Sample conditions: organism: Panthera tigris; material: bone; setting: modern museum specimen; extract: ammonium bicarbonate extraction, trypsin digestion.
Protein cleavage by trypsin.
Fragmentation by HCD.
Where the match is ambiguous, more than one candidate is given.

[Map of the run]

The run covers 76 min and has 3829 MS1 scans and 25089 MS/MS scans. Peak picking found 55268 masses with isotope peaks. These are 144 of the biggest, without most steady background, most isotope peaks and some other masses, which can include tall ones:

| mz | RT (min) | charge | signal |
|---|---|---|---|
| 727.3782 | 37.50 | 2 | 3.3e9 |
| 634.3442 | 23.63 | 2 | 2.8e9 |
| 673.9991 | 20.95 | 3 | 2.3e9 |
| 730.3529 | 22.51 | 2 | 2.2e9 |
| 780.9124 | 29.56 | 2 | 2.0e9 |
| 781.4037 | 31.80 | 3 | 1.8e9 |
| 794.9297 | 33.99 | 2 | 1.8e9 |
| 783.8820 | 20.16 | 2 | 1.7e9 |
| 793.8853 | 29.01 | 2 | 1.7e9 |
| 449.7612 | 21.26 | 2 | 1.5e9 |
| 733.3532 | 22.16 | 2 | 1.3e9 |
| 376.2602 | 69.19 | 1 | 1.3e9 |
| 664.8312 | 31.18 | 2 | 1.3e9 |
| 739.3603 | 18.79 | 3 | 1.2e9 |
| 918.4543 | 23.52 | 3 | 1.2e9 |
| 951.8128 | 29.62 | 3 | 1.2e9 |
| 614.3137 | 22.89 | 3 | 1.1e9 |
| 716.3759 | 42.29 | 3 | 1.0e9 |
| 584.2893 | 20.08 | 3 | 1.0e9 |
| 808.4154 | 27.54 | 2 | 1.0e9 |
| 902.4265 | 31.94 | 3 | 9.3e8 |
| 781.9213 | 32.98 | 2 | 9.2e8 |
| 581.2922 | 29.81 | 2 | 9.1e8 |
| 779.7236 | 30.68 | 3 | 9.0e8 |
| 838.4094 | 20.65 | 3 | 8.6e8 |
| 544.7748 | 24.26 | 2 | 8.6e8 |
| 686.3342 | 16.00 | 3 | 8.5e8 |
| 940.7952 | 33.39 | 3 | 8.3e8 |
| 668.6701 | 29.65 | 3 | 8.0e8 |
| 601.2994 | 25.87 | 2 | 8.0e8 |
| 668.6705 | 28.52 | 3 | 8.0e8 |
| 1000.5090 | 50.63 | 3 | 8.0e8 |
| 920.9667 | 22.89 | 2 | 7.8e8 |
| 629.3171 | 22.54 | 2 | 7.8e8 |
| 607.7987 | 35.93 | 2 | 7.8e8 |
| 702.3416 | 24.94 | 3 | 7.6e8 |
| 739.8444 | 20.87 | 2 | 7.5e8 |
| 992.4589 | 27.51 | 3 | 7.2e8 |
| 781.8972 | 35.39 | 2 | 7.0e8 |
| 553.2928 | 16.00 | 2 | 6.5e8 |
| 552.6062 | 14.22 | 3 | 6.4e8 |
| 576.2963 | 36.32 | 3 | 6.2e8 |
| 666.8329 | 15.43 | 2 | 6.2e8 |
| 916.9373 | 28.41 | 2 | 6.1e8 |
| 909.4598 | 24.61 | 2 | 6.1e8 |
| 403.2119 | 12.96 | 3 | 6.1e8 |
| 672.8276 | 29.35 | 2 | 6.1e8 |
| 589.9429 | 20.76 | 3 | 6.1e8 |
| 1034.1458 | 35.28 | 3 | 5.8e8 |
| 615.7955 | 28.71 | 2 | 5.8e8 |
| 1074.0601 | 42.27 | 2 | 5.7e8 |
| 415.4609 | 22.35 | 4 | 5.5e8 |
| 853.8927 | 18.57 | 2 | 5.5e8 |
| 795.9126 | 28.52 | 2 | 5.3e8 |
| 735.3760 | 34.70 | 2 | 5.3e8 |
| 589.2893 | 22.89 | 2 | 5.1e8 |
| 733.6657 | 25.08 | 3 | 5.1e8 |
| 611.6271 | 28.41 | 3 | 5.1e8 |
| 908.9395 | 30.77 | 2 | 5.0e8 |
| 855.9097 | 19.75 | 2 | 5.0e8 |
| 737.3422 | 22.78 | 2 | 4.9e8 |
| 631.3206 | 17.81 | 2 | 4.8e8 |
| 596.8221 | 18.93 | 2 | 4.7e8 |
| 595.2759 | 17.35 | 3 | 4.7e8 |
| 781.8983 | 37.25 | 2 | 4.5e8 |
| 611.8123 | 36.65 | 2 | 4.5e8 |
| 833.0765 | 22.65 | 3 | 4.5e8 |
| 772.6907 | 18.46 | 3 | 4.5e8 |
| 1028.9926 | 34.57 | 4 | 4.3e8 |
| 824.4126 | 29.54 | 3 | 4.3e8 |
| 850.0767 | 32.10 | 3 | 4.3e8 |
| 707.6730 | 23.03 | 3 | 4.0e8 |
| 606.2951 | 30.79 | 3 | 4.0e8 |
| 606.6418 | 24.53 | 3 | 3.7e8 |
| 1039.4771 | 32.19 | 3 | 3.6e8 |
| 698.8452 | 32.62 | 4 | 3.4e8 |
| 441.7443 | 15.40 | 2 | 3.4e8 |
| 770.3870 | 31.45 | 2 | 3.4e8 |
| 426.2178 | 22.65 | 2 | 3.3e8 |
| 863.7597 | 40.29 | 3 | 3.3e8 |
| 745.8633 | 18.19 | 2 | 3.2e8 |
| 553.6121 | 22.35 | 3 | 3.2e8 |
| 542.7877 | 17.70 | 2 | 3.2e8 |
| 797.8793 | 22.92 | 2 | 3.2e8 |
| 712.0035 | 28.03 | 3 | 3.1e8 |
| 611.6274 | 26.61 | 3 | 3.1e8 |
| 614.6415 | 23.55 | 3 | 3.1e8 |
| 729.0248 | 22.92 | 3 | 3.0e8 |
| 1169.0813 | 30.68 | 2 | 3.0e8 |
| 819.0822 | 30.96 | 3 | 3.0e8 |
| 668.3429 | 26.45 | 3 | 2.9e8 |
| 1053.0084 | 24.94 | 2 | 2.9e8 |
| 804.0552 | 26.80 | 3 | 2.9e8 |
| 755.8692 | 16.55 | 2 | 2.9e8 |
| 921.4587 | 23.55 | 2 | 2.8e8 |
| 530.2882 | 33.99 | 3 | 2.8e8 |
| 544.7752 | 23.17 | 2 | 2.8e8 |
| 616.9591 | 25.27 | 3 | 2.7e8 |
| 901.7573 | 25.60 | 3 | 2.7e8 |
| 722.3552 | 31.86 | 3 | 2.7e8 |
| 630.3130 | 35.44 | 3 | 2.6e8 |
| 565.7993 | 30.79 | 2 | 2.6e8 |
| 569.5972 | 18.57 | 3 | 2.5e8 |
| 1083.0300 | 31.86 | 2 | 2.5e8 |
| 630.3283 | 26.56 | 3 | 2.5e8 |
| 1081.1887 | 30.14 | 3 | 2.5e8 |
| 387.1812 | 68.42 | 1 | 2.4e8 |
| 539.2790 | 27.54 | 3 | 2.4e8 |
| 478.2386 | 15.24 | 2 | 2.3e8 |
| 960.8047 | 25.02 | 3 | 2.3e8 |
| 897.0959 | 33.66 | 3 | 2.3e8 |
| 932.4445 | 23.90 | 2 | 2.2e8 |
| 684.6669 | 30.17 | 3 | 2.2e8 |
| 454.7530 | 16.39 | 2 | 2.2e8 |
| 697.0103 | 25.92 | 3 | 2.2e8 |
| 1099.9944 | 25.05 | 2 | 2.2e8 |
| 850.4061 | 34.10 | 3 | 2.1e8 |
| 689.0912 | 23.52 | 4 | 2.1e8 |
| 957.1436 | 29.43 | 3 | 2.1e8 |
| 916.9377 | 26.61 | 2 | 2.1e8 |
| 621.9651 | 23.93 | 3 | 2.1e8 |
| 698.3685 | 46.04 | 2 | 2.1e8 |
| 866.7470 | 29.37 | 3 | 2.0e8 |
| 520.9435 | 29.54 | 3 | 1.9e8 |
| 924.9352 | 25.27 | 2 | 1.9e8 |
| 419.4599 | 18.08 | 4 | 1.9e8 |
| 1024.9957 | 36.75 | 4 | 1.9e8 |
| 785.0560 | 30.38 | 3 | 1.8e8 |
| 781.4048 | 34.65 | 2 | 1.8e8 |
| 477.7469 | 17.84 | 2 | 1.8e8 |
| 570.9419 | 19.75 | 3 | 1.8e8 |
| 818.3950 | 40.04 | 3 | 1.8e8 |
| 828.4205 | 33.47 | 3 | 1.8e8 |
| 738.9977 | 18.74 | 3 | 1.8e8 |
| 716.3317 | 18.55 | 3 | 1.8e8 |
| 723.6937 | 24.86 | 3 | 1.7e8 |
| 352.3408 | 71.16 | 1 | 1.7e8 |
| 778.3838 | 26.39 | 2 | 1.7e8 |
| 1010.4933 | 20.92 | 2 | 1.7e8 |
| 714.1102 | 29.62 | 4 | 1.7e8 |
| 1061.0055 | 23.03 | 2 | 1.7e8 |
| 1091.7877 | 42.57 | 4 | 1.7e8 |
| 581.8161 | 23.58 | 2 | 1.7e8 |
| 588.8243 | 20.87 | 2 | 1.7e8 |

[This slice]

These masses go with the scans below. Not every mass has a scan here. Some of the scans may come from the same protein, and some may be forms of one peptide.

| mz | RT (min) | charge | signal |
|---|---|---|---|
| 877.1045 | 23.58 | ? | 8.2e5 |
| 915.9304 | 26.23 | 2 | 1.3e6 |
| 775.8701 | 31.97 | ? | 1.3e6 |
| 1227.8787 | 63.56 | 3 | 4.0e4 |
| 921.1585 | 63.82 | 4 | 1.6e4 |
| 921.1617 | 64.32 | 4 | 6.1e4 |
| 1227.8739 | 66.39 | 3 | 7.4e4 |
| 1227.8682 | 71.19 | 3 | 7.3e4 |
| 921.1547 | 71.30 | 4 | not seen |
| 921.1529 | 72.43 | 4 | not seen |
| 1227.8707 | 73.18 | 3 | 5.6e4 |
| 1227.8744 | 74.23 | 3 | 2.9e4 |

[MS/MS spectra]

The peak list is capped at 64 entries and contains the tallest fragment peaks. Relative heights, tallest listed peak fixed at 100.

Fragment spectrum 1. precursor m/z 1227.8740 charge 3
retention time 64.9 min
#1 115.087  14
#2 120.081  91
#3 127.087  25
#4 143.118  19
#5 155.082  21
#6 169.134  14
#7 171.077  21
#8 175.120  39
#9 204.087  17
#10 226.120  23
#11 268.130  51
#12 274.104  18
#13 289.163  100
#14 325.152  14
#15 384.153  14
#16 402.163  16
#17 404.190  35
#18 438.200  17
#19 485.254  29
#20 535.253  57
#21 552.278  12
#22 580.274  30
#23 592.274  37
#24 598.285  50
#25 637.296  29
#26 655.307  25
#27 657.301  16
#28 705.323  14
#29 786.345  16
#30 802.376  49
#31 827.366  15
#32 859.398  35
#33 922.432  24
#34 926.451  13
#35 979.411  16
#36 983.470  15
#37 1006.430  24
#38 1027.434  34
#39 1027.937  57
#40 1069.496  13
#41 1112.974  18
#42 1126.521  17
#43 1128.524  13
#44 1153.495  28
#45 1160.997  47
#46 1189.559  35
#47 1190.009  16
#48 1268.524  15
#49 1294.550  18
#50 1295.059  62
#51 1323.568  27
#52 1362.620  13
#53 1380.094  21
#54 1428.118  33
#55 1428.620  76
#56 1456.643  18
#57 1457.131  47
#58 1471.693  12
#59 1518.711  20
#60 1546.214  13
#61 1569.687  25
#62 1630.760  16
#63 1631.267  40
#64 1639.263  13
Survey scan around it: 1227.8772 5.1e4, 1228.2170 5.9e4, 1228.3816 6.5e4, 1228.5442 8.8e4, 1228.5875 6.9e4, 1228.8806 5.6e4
Marked peaks:
175.120,y1 +R
485.254,y3 +FY
657.301,y5 +GD
786.345,y6 +E
1006.430,y8 +GY
1153.495,y9 +F
1268.524,y10 +D
1027.434,y19++
1160.997,y22++ +PP[Oxidation]G
1294.550,y25++ +PP[Oxidation]G
1428.118,y28++ +PP[Oxidation]G
827.366,b10
226.120,internal GPA
268.130,internal GPP[Oxidation]
325.152,internal GPP[Oxidation]G
438.200,internal P[Oxidation]GPP[Oxidation]G
535.253,internal PP[Oxidation]GPP[Oxidation]G
120.081,F immonium
1027.937,y19++ isotope
1428.620,y28++ isotope
Suggested sequence: GSQGSQGPAGPP[Oxidation]GPP[Oxidation]GPP[Oxidation]GPP[Oxidation]GPSGGGYDFGYEGDFYR [0.35]
Source protein: Collagen type I alpha 2 chain (COL1A2, A0A8C8XMR9, Panthera leo), if the peptide is right

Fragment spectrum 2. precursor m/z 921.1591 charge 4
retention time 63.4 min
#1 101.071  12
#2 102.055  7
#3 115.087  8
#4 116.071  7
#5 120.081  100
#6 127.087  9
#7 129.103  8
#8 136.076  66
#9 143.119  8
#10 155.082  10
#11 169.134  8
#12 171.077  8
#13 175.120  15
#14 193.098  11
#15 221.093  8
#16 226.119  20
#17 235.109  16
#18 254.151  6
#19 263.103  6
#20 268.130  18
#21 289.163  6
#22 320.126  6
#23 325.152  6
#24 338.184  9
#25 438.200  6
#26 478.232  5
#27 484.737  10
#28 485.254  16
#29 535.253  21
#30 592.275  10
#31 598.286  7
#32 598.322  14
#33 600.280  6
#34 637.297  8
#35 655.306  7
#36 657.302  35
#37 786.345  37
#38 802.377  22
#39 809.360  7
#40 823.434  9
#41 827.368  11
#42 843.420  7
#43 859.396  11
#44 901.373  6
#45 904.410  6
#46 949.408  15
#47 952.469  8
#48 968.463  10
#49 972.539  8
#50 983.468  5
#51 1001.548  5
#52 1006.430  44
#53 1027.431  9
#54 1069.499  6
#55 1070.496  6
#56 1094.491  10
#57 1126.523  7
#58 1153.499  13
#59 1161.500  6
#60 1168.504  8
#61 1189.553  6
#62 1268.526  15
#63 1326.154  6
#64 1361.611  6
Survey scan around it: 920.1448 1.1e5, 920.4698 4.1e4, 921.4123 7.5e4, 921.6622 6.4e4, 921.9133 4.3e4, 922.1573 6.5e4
Marked peaks:
175.120,y1 +R
338.184,y2 +Y
485.254,y3 +F
600.280,y4 +D
657.302,y5 +G
786.345,y6 +E
949.408,y7 +Y
1006.430,y8 +G
1153.499,y9 +F
1268.526,y10 +D
1027.431,y19++
827.368,b10
1094.491,b13 +PP[Oxidation]G
1361.611,b16 +P[Oxidation]PG
809.360,b10-H2O
127.087,internal GP-CO
155.082,internal GP
171.077,internal P[Oxidation]G
193.098,internal GY-CO
221.093,internal GY
226.119,internal GPA
235.109,internal DF-CO
263.103,internal DF
268.130,internal GPP[Oxidation]
320.126,internal DFG
325.152,internal GPP[Oxidation]G
438.200,internal P[Oxidation]GP[Oxidation]PG
478.232,internal PP[Oxidation]GP[Oxidation]P
535.253,internal PP[Oxidation]GP[Oxidation]PG
101.071,Q immonium
102.055,E immonium
120.081,F immonium
136.076,Y immonium
Suggested sequence: GSQGSQGPAGPP[Oxidation]GP[Oxidation]PGP[Oxidation]PGPP[Oxidation]GPSGGGYDFGYEGDFYR [0.10]; alternatively GSQGSQGPAGP[Oxidation]PGP[Oxidation]PGPP[Oxidation]GPP[Oxidation]GPSGGGYDFGYEGDFYR [0.10]; alternatively GSQGSQGPAGP[Oxidation]PGPP[Oxidation]GP[Oxidation]PGPP[Oxidation]GPSGGGYDFGYEGDFYR [0.10]
The doubt is over which residue is modified.
Source protein: Collagen type I alpha 2 chain (COL1A2, A0A8C8XMR9, Panthera leo), if the peptide is right

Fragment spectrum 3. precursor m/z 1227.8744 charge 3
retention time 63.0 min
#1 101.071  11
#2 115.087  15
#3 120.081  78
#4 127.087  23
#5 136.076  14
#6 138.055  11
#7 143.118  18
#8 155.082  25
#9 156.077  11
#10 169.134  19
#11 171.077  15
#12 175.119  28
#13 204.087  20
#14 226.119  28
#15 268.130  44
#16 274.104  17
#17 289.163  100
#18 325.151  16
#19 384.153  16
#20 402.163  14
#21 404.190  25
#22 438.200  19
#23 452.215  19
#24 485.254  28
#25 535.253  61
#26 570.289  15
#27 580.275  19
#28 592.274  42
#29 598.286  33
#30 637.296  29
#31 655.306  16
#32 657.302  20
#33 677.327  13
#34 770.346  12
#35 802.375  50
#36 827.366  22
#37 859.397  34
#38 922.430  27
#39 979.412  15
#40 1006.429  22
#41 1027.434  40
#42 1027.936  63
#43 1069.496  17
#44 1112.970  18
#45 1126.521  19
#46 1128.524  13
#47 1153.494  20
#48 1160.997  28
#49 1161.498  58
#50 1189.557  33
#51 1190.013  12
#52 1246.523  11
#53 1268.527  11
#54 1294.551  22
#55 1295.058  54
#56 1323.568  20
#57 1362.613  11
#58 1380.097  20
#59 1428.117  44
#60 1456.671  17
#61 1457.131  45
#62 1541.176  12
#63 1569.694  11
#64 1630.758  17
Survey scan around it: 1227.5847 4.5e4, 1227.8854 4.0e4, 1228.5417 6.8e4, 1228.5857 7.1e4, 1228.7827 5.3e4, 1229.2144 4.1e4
Marked peaks:
175.119,y1 +R
485.254,y3 +FY
657.302,y5 +GD
1006.429,y8 +GYE
1153.494,y9 +F
1268.527,y10 +D
1027.434,y19++
1160.997,y22++ +P[Oxidation]PG
1294.551,y25++ +PP[Oxidation]G
1428.117,y28++ +PP[Oxidation]G
770.346,b9
827.366,b10 +G
226.119,internal GPA
268.130,internal GPP[Oxidation]
325.151,internal GPP[Oxidation]G
438.200,internal P[Oxidation]GPP[Oxidation]G
452.215,internal PP[Oxidation]GPS
535.253,internal PP[Oxidation]GPP[Oxidation]G
101.071,Q immonium
120.081,F immonium
136.076,Y immonium
1027.936,y19++ isotope
1161.498,y22++ isotope
1295.058,y25++ isotope
Suggested sequence: GSQGSQGPAGPP[Oxidation]GPP[Oxidation]GP[Oxidation]PGPP[Oxidation]GPSGGGYDFGYEGDFYR [0.15]; alternatively GSQGSQGPAGP[Oxidation]PGPP[Oxidation]GPP[Oxidation]GPP[Oxidation]GPSGGGYDFGYEGDFYR [0.15]
The doubt is over which residue is modified.
Source protein: Collagen type I alpha 2 chain (COL1A2, A0A8C8XMR9, Panthera leo), if the peptide is right

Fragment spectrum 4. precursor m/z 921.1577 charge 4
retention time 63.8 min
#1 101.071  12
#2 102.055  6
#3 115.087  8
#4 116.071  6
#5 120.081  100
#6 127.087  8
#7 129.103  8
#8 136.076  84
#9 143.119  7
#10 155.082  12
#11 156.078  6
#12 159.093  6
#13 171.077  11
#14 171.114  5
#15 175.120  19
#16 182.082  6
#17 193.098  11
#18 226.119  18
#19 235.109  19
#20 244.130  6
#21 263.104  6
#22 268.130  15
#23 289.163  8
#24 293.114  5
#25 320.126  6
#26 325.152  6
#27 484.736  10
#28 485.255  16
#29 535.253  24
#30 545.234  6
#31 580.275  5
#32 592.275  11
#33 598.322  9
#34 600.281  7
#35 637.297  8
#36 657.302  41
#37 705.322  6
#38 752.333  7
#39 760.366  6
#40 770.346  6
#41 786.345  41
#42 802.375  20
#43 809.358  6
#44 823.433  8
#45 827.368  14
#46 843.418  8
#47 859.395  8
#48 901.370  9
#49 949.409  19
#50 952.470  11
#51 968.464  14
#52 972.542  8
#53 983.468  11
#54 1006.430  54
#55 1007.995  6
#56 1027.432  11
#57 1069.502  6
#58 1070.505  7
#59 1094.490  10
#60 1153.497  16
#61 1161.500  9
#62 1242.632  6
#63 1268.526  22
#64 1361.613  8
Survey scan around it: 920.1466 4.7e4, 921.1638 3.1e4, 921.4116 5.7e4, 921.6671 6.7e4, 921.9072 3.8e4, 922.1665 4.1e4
Marked peaks:
175.120,y1 +R
485.255,y3 +FY
600.281,y4 +D
657.302,y5 +G
786.345,y6 +E
949.409,y7 +Y
1006.430,y8 +G
1153.497,y9 +F
1268.526,y10 +D
1027.432,y19++
545.234,b6
770.346,b9 +GPA
827.368,b10 +G
1094.490,b13 +PP[Oxidation]G
1361.613,b16 +PP[Oxidation]G
752.333,b9-H2O
809.358,b10-H2O
127.087,internal GP-CO
155.082,internal GP
171.077,internal P[Oxidation]G
226.119,internal GPA
235.109,internal DF-CO
263.104,internal DF
268.130,internal GPP[Oxidation]
293.114,internal YE
320.126,internal DFG
325.152,internal GPP[Oxidation]G
535.253,internal PP[Oxidation]GPP[Oxidation]G
101.071,Q immonium
102.055,E immonium
120.081,F immonium
136.076,Y immonium
Suggested sequence: GSQGSQGPAGPP[Oxidation]GPP[Oxidation]GPP[Oxidation]GP[Oxidation]PGPSGGGYDFGYEGDFYR [0.20]; alternatively GSQGSQGPAGP[Oxidation]PGPP[Oxidation]GPP[Oxidation]GPP[Oxidation]GPSGGGYDFGYEGDFYR [0.20]
The doubt is over which residue is modified.
Source protein: Collagen type I alpha 2 chain (COL1A2, A0A8C8XMR9, Panthera leo), if the peptide is right

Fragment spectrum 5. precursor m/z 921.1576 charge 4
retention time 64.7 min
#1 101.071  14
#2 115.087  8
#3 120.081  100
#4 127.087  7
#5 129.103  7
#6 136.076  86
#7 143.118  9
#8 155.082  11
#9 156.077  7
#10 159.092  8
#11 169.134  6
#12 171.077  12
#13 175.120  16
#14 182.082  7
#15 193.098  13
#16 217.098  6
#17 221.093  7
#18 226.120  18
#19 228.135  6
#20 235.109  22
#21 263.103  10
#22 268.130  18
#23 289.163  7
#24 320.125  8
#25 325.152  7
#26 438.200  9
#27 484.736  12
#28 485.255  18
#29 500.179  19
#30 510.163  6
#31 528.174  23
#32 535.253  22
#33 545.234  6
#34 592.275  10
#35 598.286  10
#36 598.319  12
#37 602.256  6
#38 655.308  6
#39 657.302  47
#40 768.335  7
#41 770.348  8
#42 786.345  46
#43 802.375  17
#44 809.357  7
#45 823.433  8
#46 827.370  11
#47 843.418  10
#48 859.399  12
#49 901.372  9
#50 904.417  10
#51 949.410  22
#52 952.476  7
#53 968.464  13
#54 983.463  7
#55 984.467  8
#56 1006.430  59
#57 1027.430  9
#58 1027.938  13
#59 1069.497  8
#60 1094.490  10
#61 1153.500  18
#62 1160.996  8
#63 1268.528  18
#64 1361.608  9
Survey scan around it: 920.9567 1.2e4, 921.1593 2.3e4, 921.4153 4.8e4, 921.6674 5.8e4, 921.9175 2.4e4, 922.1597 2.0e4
Marked peaks:
175.120,y1 +R
485.255,y3 +FY
657.302,y5 +GD
786.345,y6 +E
949.410,y7 +Y
1006.430,y8 +G
1153.500,y9 +F
1268.528,y10 +D
1027.430,y19++
1160.996,y22++ +PP[Oxidation]G
545.234,b6
602.256,b7 +G
770.348,b9 +PA
827.370,b10 +G
1094.490,b13 +PP[Oxidation]G
1361.608,b16 +PP[Oxidation]G
768.335,y6-H2O
809.357,b10-H2O
127.087,internal GP-CO
155.082,internal GP
171.077,internal P[Oxidation]G
193.098,internal GY-CO
221.093,internal GY
226.120,internal GPA
235.109,internal DF-CO
263.103,internal DF
268.130,internal GPP[Oxidation]
320.125,internal DFG
325.152,internal GPP[Oxidation]G
438.200,internal P[Oxidation]GPP[Oxidation]G
535.253,internal PP[Oxidation]GPP[Oxidation]G
101.071,Q immonium
120.081,F immonium
136.076,Y immonium
1027.938,y19++ isotope
Suggested sequence: GSQGSQGPAGPP[Oxidation]GPP[Oxidation]GPP[Oxidation]GPP[Oxidation]GPSGGGYDFGYEGDFYR [0.35]
Source protein: Collagen type I alpha 2 chain (COL1A2, A0A8C8XMR9, Panthera leo), if the peptide is right

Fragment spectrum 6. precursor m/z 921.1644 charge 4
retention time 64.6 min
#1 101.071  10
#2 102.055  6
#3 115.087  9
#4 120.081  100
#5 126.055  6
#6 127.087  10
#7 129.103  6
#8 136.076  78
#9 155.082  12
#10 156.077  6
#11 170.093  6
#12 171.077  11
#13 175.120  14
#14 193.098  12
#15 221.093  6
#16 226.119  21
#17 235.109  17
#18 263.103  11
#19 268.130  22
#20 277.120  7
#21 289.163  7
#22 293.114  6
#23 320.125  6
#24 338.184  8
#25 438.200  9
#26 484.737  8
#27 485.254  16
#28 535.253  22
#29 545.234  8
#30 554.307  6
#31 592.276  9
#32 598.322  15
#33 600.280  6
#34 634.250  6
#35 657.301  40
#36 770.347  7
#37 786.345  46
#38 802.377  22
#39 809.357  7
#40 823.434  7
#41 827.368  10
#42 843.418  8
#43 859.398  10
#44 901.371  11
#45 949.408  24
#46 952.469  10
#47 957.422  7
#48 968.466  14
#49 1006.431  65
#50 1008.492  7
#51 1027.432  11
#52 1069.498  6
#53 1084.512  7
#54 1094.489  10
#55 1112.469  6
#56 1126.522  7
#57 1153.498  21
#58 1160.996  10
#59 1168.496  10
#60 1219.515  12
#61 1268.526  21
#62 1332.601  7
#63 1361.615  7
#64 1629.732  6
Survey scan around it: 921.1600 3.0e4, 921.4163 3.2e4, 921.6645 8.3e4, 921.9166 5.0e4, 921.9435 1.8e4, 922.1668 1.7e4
Marked peaks:
175.120,y1 +R
338.184,y2 +Y
485.254,y3 +F
600.280,y4 +D
657.301,y5 +G
786.345,y6 +E
949.408,y7 +Y
1006.431,y8 +G
1153.498,y9 +F
1268.526,y10 +D
1027.432,y19++
1112.469,y21++ +P[Oxidation]G
1160.996,y22++ +P
545.234,b6
770.347,b9 +GPA
827.368,b10 +G
1094.489,b13 +PP[Oxidation]G
1361.615,b16 +PP[Oxidation]G
809.357,b10-H2O
127.087,internal GP-CO
155.082,internal GP
171.077,internal P[Oxidation]G
193.098,internal GY-CO
221.093,internal GY
226.119,internal GPA
235.109,internal DF-CO
263.103,internal DF
268.130,internal GPP[Oxidation]
293.114,internal YE
320.125,internal DFG
438.200,internal P[Oxidation]GPP[Oxidation]G
535.253,internal PP[Oxidation]GPP[Oxidation]G
101.071,Q immonium
102.055,E immonium
120.081,F immonium
136.076,Y immonium
Suggested sequence: GSQGSQGPAGPP[Oxidation]GPP[Oxidation]GPP[Oxidation]GPPGP[Oxidation]SGGGYDFGYEGDFYR [0.20]; alternatively GSQGSQGPAGP[Oxidation]PGPP[Oxidation]GPP[Oxidation]GPP[Oxidation]GPSGGGYDFGYEGDFYR [0.20]
The doubt is over which residue is modified.
Source protein: Collagen type I alpha 2 chain (COL1A2, A0A8C8XMR9, Panthera leo), if the peptide is right

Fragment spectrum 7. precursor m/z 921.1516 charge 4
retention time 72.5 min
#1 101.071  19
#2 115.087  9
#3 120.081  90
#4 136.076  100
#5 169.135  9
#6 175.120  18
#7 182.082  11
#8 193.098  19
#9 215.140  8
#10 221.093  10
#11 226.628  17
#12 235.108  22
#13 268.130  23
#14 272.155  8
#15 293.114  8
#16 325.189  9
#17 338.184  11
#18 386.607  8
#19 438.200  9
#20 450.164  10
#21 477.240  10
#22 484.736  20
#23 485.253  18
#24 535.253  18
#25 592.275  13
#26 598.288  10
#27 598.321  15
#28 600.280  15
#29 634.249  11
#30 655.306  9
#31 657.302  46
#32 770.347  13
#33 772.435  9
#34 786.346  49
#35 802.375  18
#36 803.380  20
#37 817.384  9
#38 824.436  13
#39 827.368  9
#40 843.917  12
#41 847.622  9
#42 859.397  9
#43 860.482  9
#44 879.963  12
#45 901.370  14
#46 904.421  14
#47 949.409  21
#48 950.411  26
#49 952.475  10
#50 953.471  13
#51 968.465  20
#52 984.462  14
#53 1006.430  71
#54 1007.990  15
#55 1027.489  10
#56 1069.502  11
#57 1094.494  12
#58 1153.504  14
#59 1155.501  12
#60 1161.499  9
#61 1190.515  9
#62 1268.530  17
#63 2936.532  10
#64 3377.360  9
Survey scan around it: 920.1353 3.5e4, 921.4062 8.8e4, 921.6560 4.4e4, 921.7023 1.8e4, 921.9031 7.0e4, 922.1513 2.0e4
Marked peaks:
175.120,y1 +R
338.184,y2 +Y
485.253,y3 +F
600.280,y4 +D
657.302,y5 +G
786.346,y6 +E
949.409,y7 +Y
1006.430,y8 +G
1153.504,y9 +F
1268.530,y10 +D
770.347,b9
827.368,b10 +G
1094.494,b13 +PP[Oxidation]G
1190.515,b14-NH3
193.098,internal GY-CO
221.093,internal GY
268.130,internal GPP[Oxidation]
293.114,internal YE
535.253,internal P[Oxidation]P[Oxidation]GPPG
101.071,Q immonium
120.081,F immonium
136.076,Y immonium
Suggested sequence: GSQGSQGPAGPP[Oxidation]GP[Oxidation]P[Oxidation]GPPGP[Oxidation]PGPSGGGYDFGYEGDFYR [0.10]; alternatively GSQGSQGPAGP[Oxidation]PGP[Oxidation]P[Oxidation]GPP[Oxidation]GPPGPSGGGYDFGYEGDFYR [0.10]; alternatively GSQGSQGPAGP[Oxidation]PGP[Oxidation]P[Oxidation]GPPGPP[Oxidation]GPSGGGYDFGYEGDFYR [0.10]
The doubt is over which residue is modified.
Source protein: Collagen type I alpha 2 chain (COL1A2, A0A8C8XMR9, Panthera leo), if the peptide is right

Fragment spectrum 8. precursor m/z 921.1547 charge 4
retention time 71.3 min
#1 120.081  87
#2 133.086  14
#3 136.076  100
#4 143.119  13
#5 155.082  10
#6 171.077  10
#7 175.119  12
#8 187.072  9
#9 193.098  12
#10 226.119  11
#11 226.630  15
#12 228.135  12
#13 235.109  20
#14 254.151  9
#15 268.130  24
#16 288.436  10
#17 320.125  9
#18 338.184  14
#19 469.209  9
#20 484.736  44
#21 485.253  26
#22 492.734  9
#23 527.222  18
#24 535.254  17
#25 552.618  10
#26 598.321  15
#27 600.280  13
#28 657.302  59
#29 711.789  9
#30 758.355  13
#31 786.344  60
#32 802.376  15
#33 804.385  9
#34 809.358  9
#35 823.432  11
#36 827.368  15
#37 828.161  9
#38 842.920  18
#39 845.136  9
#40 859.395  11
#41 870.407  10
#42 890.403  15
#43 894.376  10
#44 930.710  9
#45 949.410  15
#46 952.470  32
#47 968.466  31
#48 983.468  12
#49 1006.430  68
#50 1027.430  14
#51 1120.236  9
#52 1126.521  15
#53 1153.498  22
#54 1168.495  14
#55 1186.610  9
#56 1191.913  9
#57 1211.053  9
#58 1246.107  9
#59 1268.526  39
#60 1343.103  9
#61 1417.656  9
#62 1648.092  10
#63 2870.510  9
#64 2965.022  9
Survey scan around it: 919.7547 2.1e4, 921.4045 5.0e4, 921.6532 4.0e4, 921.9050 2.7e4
Marked peaks:
175.119,y1 +R
338.184,y2 +Y
485.253,y3 +F
600.280,y4 +D
657.302,y5 +G
786.344,y6 +E
949.410,y7 +Y
1006.430,y8 +G
1153.498,y9 +F
1268.526,y10 +D
1027.430,y19++
827.368,b10
527.222,b6-H2O
809.358,b10-H2O
155.082,internal GP
171.077,internal GP[Oxidation]
187.072,internal EG
226.119,internal GPA
268.130,internal P[Oxidation]GP
320.125,internal DFG
535.254,internal P[Oxidation]GPP[Oxidation]GP
120.081,F immonium
136.076,Y immonium
Suggested sequence: GSQGSQGPAGP[Oxidation]P[Oxidation]GPP[Oxidation]GPPGP[Oxidation]PGPSGGGYDFGYEGDFYR [0.15]; alternatively GSQGSQGPAGP[Oxidation]P[Oxidation]GPPGPP[Oxidation]GP[Oxidation]PGPSGGGYDFGYEGDFYR [0.15]
The doubt is over which residue is modified.
Source protein: Collagen type I alpha 2 chain (COL1A2, A0A8C8XMR9, Panthera leo), if the peptide is right

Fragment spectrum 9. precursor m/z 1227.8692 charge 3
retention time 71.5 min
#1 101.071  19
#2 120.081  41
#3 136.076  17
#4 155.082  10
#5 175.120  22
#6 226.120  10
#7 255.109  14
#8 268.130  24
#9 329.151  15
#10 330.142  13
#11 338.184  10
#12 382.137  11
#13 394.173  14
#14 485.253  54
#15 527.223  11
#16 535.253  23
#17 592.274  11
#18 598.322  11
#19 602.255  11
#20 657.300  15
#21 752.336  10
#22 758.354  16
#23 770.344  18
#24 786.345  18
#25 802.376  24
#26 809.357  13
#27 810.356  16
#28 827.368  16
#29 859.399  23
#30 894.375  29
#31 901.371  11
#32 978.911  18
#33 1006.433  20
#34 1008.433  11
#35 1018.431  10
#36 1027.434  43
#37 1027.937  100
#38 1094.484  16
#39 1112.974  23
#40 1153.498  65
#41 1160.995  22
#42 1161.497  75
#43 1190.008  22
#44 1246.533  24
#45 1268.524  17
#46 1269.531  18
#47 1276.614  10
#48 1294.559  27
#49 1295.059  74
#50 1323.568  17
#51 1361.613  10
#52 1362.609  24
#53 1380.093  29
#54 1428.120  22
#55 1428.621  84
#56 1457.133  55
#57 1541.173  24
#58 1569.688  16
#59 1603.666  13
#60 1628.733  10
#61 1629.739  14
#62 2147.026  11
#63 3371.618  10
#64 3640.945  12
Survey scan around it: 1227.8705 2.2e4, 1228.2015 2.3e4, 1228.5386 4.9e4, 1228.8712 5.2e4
Marked peaks:
175.120,y1 +R
338.184,y2 +Y
485.253,y3 +F
657.300,y5 +GD
329.151,y5++
786.345,y6 +E
1006.433,y8 +GY
1153.498,y9 +F
1268.524,y10 +D
978.911,y18++
1027.434,y19++ +P
1160.995,y22++ +P[Oxidation]PG
1294.559,y25++ +PP[Oxidation]G
1428.120,y28++ +P[Oxidation]PG
330.142,b4
602.255,b7 +SQG
770.344,b9 +PA
827.368,b10 +G
1094.484,b13 +P[Oxidation]PG
1361.613,b16 +PP[Oxidation]G
1628.733,b19 +P[Oxidation]PG
1018.431,y19-H2O++
255.109,b3-H2O
527.223,b6-H2O
752.336,b9-H2O
809.357,b10-H2O
155.082,internal GP
226.120,internal GPA
268.130,internal GP[Oxidation]P
535.253,internal P[Oxidation]PGPP[Oxidation]G
101.071,Q immonium
120.081,F immonium
136.076,Y immonium
1027.937,y19++ isotope
1269.531,y10 isotope
1295.059,y25++ isotope
1629.739,b19 isotope
Suggested sequence: GSQGSQGPAGP[Oxidation]PGPP[Oxidation]GP[Oxidation]PGPP[Oxidation]GPSGGGYDFGYEGDFYR [0.10]; alternatively GSQGSQGPAGPP[Oxidation]GP[Oxidation]PGP[Oxidation]PGPP[Oxidation]GPSGGGYDFGYEGDFYR [0.10]; alternatively GSQGSQGPAGP[Oxidation]PGP[Oxidation]PGPP[Oxidation]GPP[Oxidation]GPSGGGYDFGYEGDFYR [0.10]
The doubt is over which residue is modified.
Source protein: Collagen type I alpha 2 chain (COL1A2, A0A8C8XMR9, Panthera leo), if the peptide is right

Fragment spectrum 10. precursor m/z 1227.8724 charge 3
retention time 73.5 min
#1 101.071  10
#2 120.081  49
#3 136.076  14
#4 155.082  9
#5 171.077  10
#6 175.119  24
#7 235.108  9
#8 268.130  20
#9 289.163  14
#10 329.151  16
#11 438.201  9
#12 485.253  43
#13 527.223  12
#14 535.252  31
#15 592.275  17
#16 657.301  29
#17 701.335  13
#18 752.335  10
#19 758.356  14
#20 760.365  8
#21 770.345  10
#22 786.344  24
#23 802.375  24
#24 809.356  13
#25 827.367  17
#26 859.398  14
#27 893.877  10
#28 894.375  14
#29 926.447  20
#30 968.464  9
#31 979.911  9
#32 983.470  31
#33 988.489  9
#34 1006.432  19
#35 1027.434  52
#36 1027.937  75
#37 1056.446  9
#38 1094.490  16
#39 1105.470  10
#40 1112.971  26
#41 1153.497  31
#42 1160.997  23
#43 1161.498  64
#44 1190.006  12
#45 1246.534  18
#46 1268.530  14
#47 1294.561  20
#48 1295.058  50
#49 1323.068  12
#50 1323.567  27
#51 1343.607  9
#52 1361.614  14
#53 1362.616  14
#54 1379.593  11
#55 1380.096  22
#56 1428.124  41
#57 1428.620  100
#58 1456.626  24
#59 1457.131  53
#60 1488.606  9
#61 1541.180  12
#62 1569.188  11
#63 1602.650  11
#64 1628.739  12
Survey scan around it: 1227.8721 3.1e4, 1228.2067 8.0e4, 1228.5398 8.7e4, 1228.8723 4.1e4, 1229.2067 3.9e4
Marked peaks:
175.119,y1 +R
485.253,y3 +FY
657.301,y5 +GD
329.151,y5++
786.344,y6 +E
1006.432,y8 +GY
1153.497,y9 +F
1268.530,y10 +D
1488.606,y12 +GY
1602.650,y14 +GG
893.877,y16++ +PS
1027.434,y19++ +P[Oxidation]PG
1160.997,y22++ +PP[Oxidation]G
1294.561,y25++ +PP[Oxidation]G
1323.068,y26++ +G
1379.593,y27++ +P[Oxidation]
1428.124,y28++ +P
1456.626,y29++ +G
1569.188,y32++ +GPA
770.345,b9
827.367,b10 +G
1094.490,b13 +PP[Oxidation]G
1361.614,b16 +PP[Oxidation]G
1628.739,b19 +PP[Oxidation]G
527.223,b6-H2O
752.335,b9-H2O
809.356,b10-H2O
1343.607,b16-H2O
155.082,internal GP
171.077,internal P[Oxidation]G
268.130,internal GPP[Oxidation]
438.201,internal P[Oxidation]GPP[Oxidation]G
535.252,internal PP[Oxidation]GPP[Oxidation]G
101.071,Q immonium
120.081,F immonium
136.076,Y immonium
894.375,y16++ isotope
1027.937,y19++ isotope
1295.058,y25++ isotope
1323.567,y26++ isotope
1362.616,b16 isotope
1380.096,y27++ isotope
1428.620,y28++ isotope
1457.131,y29++ isotope
Suggested sequence: GSQGSQGPAGPP[Oxidation]GPP[Oxidation]GPP[Oxidation]GP[Oxidation]PGPSGGGYDFGYEGDFYR [0.20]; alternatively GSQGSQGPAGPP[Oxidation]GPP[Oxidation]GP[Oxidation]PGPP[Oxidation]GPSGGGYDFGYEGDFYR [0.20]
The doubt is over which residue is modified.
Source protein: Collagen type I alpha 2 chain (COL1A2, A0A8C8XMR9, Panthera leo), if the peptide is right

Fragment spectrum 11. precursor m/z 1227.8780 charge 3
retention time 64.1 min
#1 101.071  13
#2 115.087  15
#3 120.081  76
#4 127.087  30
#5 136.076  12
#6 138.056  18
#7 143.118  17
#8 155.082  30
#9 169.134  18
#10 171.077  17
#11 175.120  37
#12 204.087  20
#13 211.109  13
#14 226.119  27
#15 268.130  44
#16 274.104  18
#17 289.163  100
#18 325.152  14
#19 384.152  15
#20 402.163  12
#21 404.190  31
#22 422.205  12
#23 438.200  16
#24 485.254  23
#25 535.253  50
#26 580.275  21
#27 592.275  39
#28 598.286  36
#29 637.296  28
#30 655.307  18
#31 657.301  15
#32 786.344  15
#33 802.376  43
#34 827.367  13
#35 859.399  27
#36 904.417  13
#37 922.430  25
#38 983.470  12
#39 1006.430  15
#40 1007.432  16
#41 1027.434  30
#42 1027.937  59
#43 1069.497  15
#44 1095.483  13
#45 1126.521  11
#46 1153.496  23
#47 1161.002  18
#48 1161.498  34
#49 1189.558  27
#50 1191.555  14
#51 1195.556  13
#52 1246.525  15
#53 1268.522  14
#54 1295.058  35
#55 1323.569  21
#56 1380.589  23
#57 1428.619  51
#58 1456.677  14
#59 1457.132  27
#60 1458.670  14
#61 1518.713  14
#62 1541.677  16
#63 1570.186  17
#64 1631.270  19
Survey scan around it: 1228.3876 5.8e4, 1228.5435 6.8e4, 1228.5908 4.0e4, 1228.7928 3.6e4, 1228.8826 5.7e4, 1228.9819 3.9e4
Marked peaks:
175.120,y1 +R
485.254,y3 +FY
657.301,y5 +GD
786.344,y6 +E
1006.430,y8 +GY
1153.496,y9 +F
1268.522,y10 +D
1027.434,y19++
1161.002,y22++ +PP[Oxidation]G
827.367,b10
1191.555,b14
1458.670,b17 +P[Oxidation]GP
226.119,internal GPA
268.130,internal GPP[Oxidation]
325.152,internal GPP[Oxidation]G
438.200,internal P[Oxidation]GPP[Oxidation]G
535.253,internal PP[Oxidation]GPP[Oxidation]G
101.071,Q immonium
120.081,F immonium
136.076,Y immonium
1007.432,y8 isotope
1027.937,y19++ isotope
1161.498,y22++ isotope
Suggested sequence: GSQGSQGPAGPP[Oxidation]GPP[Oxidation]GPP[Oxidation]GP[Oxidation]PGPSGGGYDFGYEGDFYR [0.15]; alternatively GSQGSQGPAGP[Oxidation]PGPP[Oxidation]GPP[Oxidation]GPP[Oxidation]GPSGGGYDFGYEGDFYR [0.15]
The doubt is over which residue is modified.
Source protein: Collagen type I alpha 2 chain (COL1A2, A0A8C8XMR9, Panthera leo), if the peptide is right

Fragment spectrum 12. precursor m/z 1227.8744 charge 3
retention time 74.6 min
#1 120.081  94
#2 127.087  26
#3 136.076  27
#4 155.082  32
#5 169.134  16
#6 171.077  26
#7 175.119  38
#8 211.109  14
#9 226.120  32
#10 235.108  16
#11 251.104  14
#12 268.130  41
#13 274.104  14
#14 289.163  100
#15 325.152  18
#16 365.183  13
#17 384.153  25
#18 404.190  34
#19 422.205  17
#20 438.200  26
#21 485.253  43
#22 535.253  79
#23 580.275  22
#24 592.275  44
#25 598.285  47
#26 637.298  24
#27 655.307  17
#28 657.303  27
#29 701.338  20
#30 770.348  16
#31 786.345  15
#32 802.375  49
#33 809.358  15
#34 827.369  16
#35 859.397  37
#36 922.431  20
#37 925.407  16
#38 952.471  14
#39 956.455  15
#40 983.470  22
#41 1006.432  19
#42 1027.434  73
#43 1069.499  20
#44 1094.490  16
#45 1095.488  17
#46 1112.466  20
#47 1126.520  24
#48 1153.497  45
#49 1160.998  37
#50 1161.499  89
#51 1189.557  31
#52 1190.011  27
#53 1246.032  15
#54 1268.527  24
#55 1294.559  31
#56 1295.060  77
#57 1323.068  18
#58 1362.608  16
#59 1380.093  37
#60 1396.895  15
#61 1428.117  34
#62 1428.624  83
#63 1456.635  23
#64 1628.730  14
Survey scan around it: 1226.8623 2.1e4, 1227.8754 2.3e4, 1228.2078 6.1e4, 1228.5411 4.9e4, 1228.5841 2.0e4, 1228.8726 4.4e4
Marked peaks:
175.119,y1 +R
485.253,y3 +FY
657.303,y5 +GD
786.345,y6 +E
1006.432,y8 +GY
1153.497,y9 +F
1268.527,y10 +D
1027.434,y19++
1112.466,y21++ +P[Oxidation]G
1160.998,y22++ +P
1246.032,y24++ +P[Oxidation]G
1294.559,y25++ +P
1323.068,y26++ +G
1428.117,y28++ +PP[Oxidation]
1456.635,y29++ +G
770.348,b9
827.369,b10 +G
1094.490,b13 +PP[Oxidation]G
1628.730,b19
809.358,b10-H2O
226.120,internal GPA
268.130,internal GPP[Oxidation]
325.152,internal GPP[Oxidation]G
365.183,internal PP[Oxidation]GP
438.200,internal P[Oxidation]GPP[Oxidation]G
535.253,internal PP[Oxidation]GPP[Oxidation]G
120.081,F immonium
136.076,Y immonium
1095.488,b13 isotope
1161.499,y22++ isotope
1295.060,y25++ isotope
1428.624,y28++ isotope
Suggested sequence: GSQGSQGPAGPP[Oxidation]GPP[Oxidation]GPP[Oxidation]GPP[Oxidation]GPSGGGYDFGYEGDFYR [0.35]
Source protein: Collagen type I alpha 2 chain (COL1A2, A0A8C8XMR9, Panthera leo), if the peptide is right

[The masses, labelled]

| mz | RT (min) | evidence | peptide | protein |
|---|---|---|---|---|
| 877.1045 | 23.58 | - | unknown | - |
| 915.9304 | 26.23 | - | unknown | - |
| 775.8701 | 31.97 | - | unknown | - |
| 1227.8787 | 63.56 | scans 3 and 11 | GSQGSQGPAGPP[Oxidation]GPP[Oxidation]GP[Oxidation]PGPP[Oxidation]GPSGGGYDFGYEGDFYR (only a guess) | COL1A2, if the peptide is right |
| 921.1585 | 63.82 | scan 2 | GSQGSQGPAGPP[Oxidation]GP[Oxidation]PGP[Oxidation]PGPP[Oxidation]GPSGGGYDFGYEGDFYR (only a guess) | COL1A2, if the peptide is right |
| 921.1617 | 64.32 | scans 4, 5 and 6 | GSQGSQGPAGPP[Oxidation]GPP[Oxidation]GPP[Oxidation]GPP[Oxidation]GPSGGGYDFGYEGDFYR (only a guess) | COL1A2, if the peptide is right |
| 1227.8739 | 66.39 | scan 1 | GSQGSQGPAGPP[Oxidation]GPP[Oxidation]GPP[Oxidation]GPP[Oxidation]GPSGGGYDFGYEGDFYR (only a guess) | COL1A2, if the peptide is right |
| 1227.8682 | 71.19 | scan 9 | GSQGSQGPAGP[Oxidation]PGPP[Oxidation]GP[Oxidation]PGPP[Oxidation]GPSGGGYDFGYEGDFYR (only a guess) | COL1A2, if the peptide is right |
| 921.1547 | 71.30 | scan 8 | GSQGSQGPAGP[Oxidation]P[Oxidation]GPP[Oxidation]GPPGP[Oxidation]PGPSGGGYDFGYEGDFYR (only a guess) | COL1A2, if the peptide is right |
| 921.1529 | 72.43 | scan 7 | GSQGSQGPAGPP[Oxidation]GP[Oxidation]P[Oxidation]GPPGP[Oxidation]PGPSGGGYDFGYEGDFYR (only a guess) | COL1A2, if the peptide is right |
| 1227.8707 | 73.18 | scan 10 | GSQGSQGPAGPP[Oxidation]GPP[Oxidation]GPP[Oxidation]GP[Oxidation]PGPSGGGYDFGYEGDFYR (only a guess) | COL1A2, if the peptide is right |
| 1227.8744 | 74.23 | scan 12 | GSQGSQGPAGPP[Oxidation]GPP[Oxidation]GPP[Oxidation]GPP[Oxidation]GPSGGGYDFGYEGDFYR (only a guess) | COL1A2, if the peptide is right |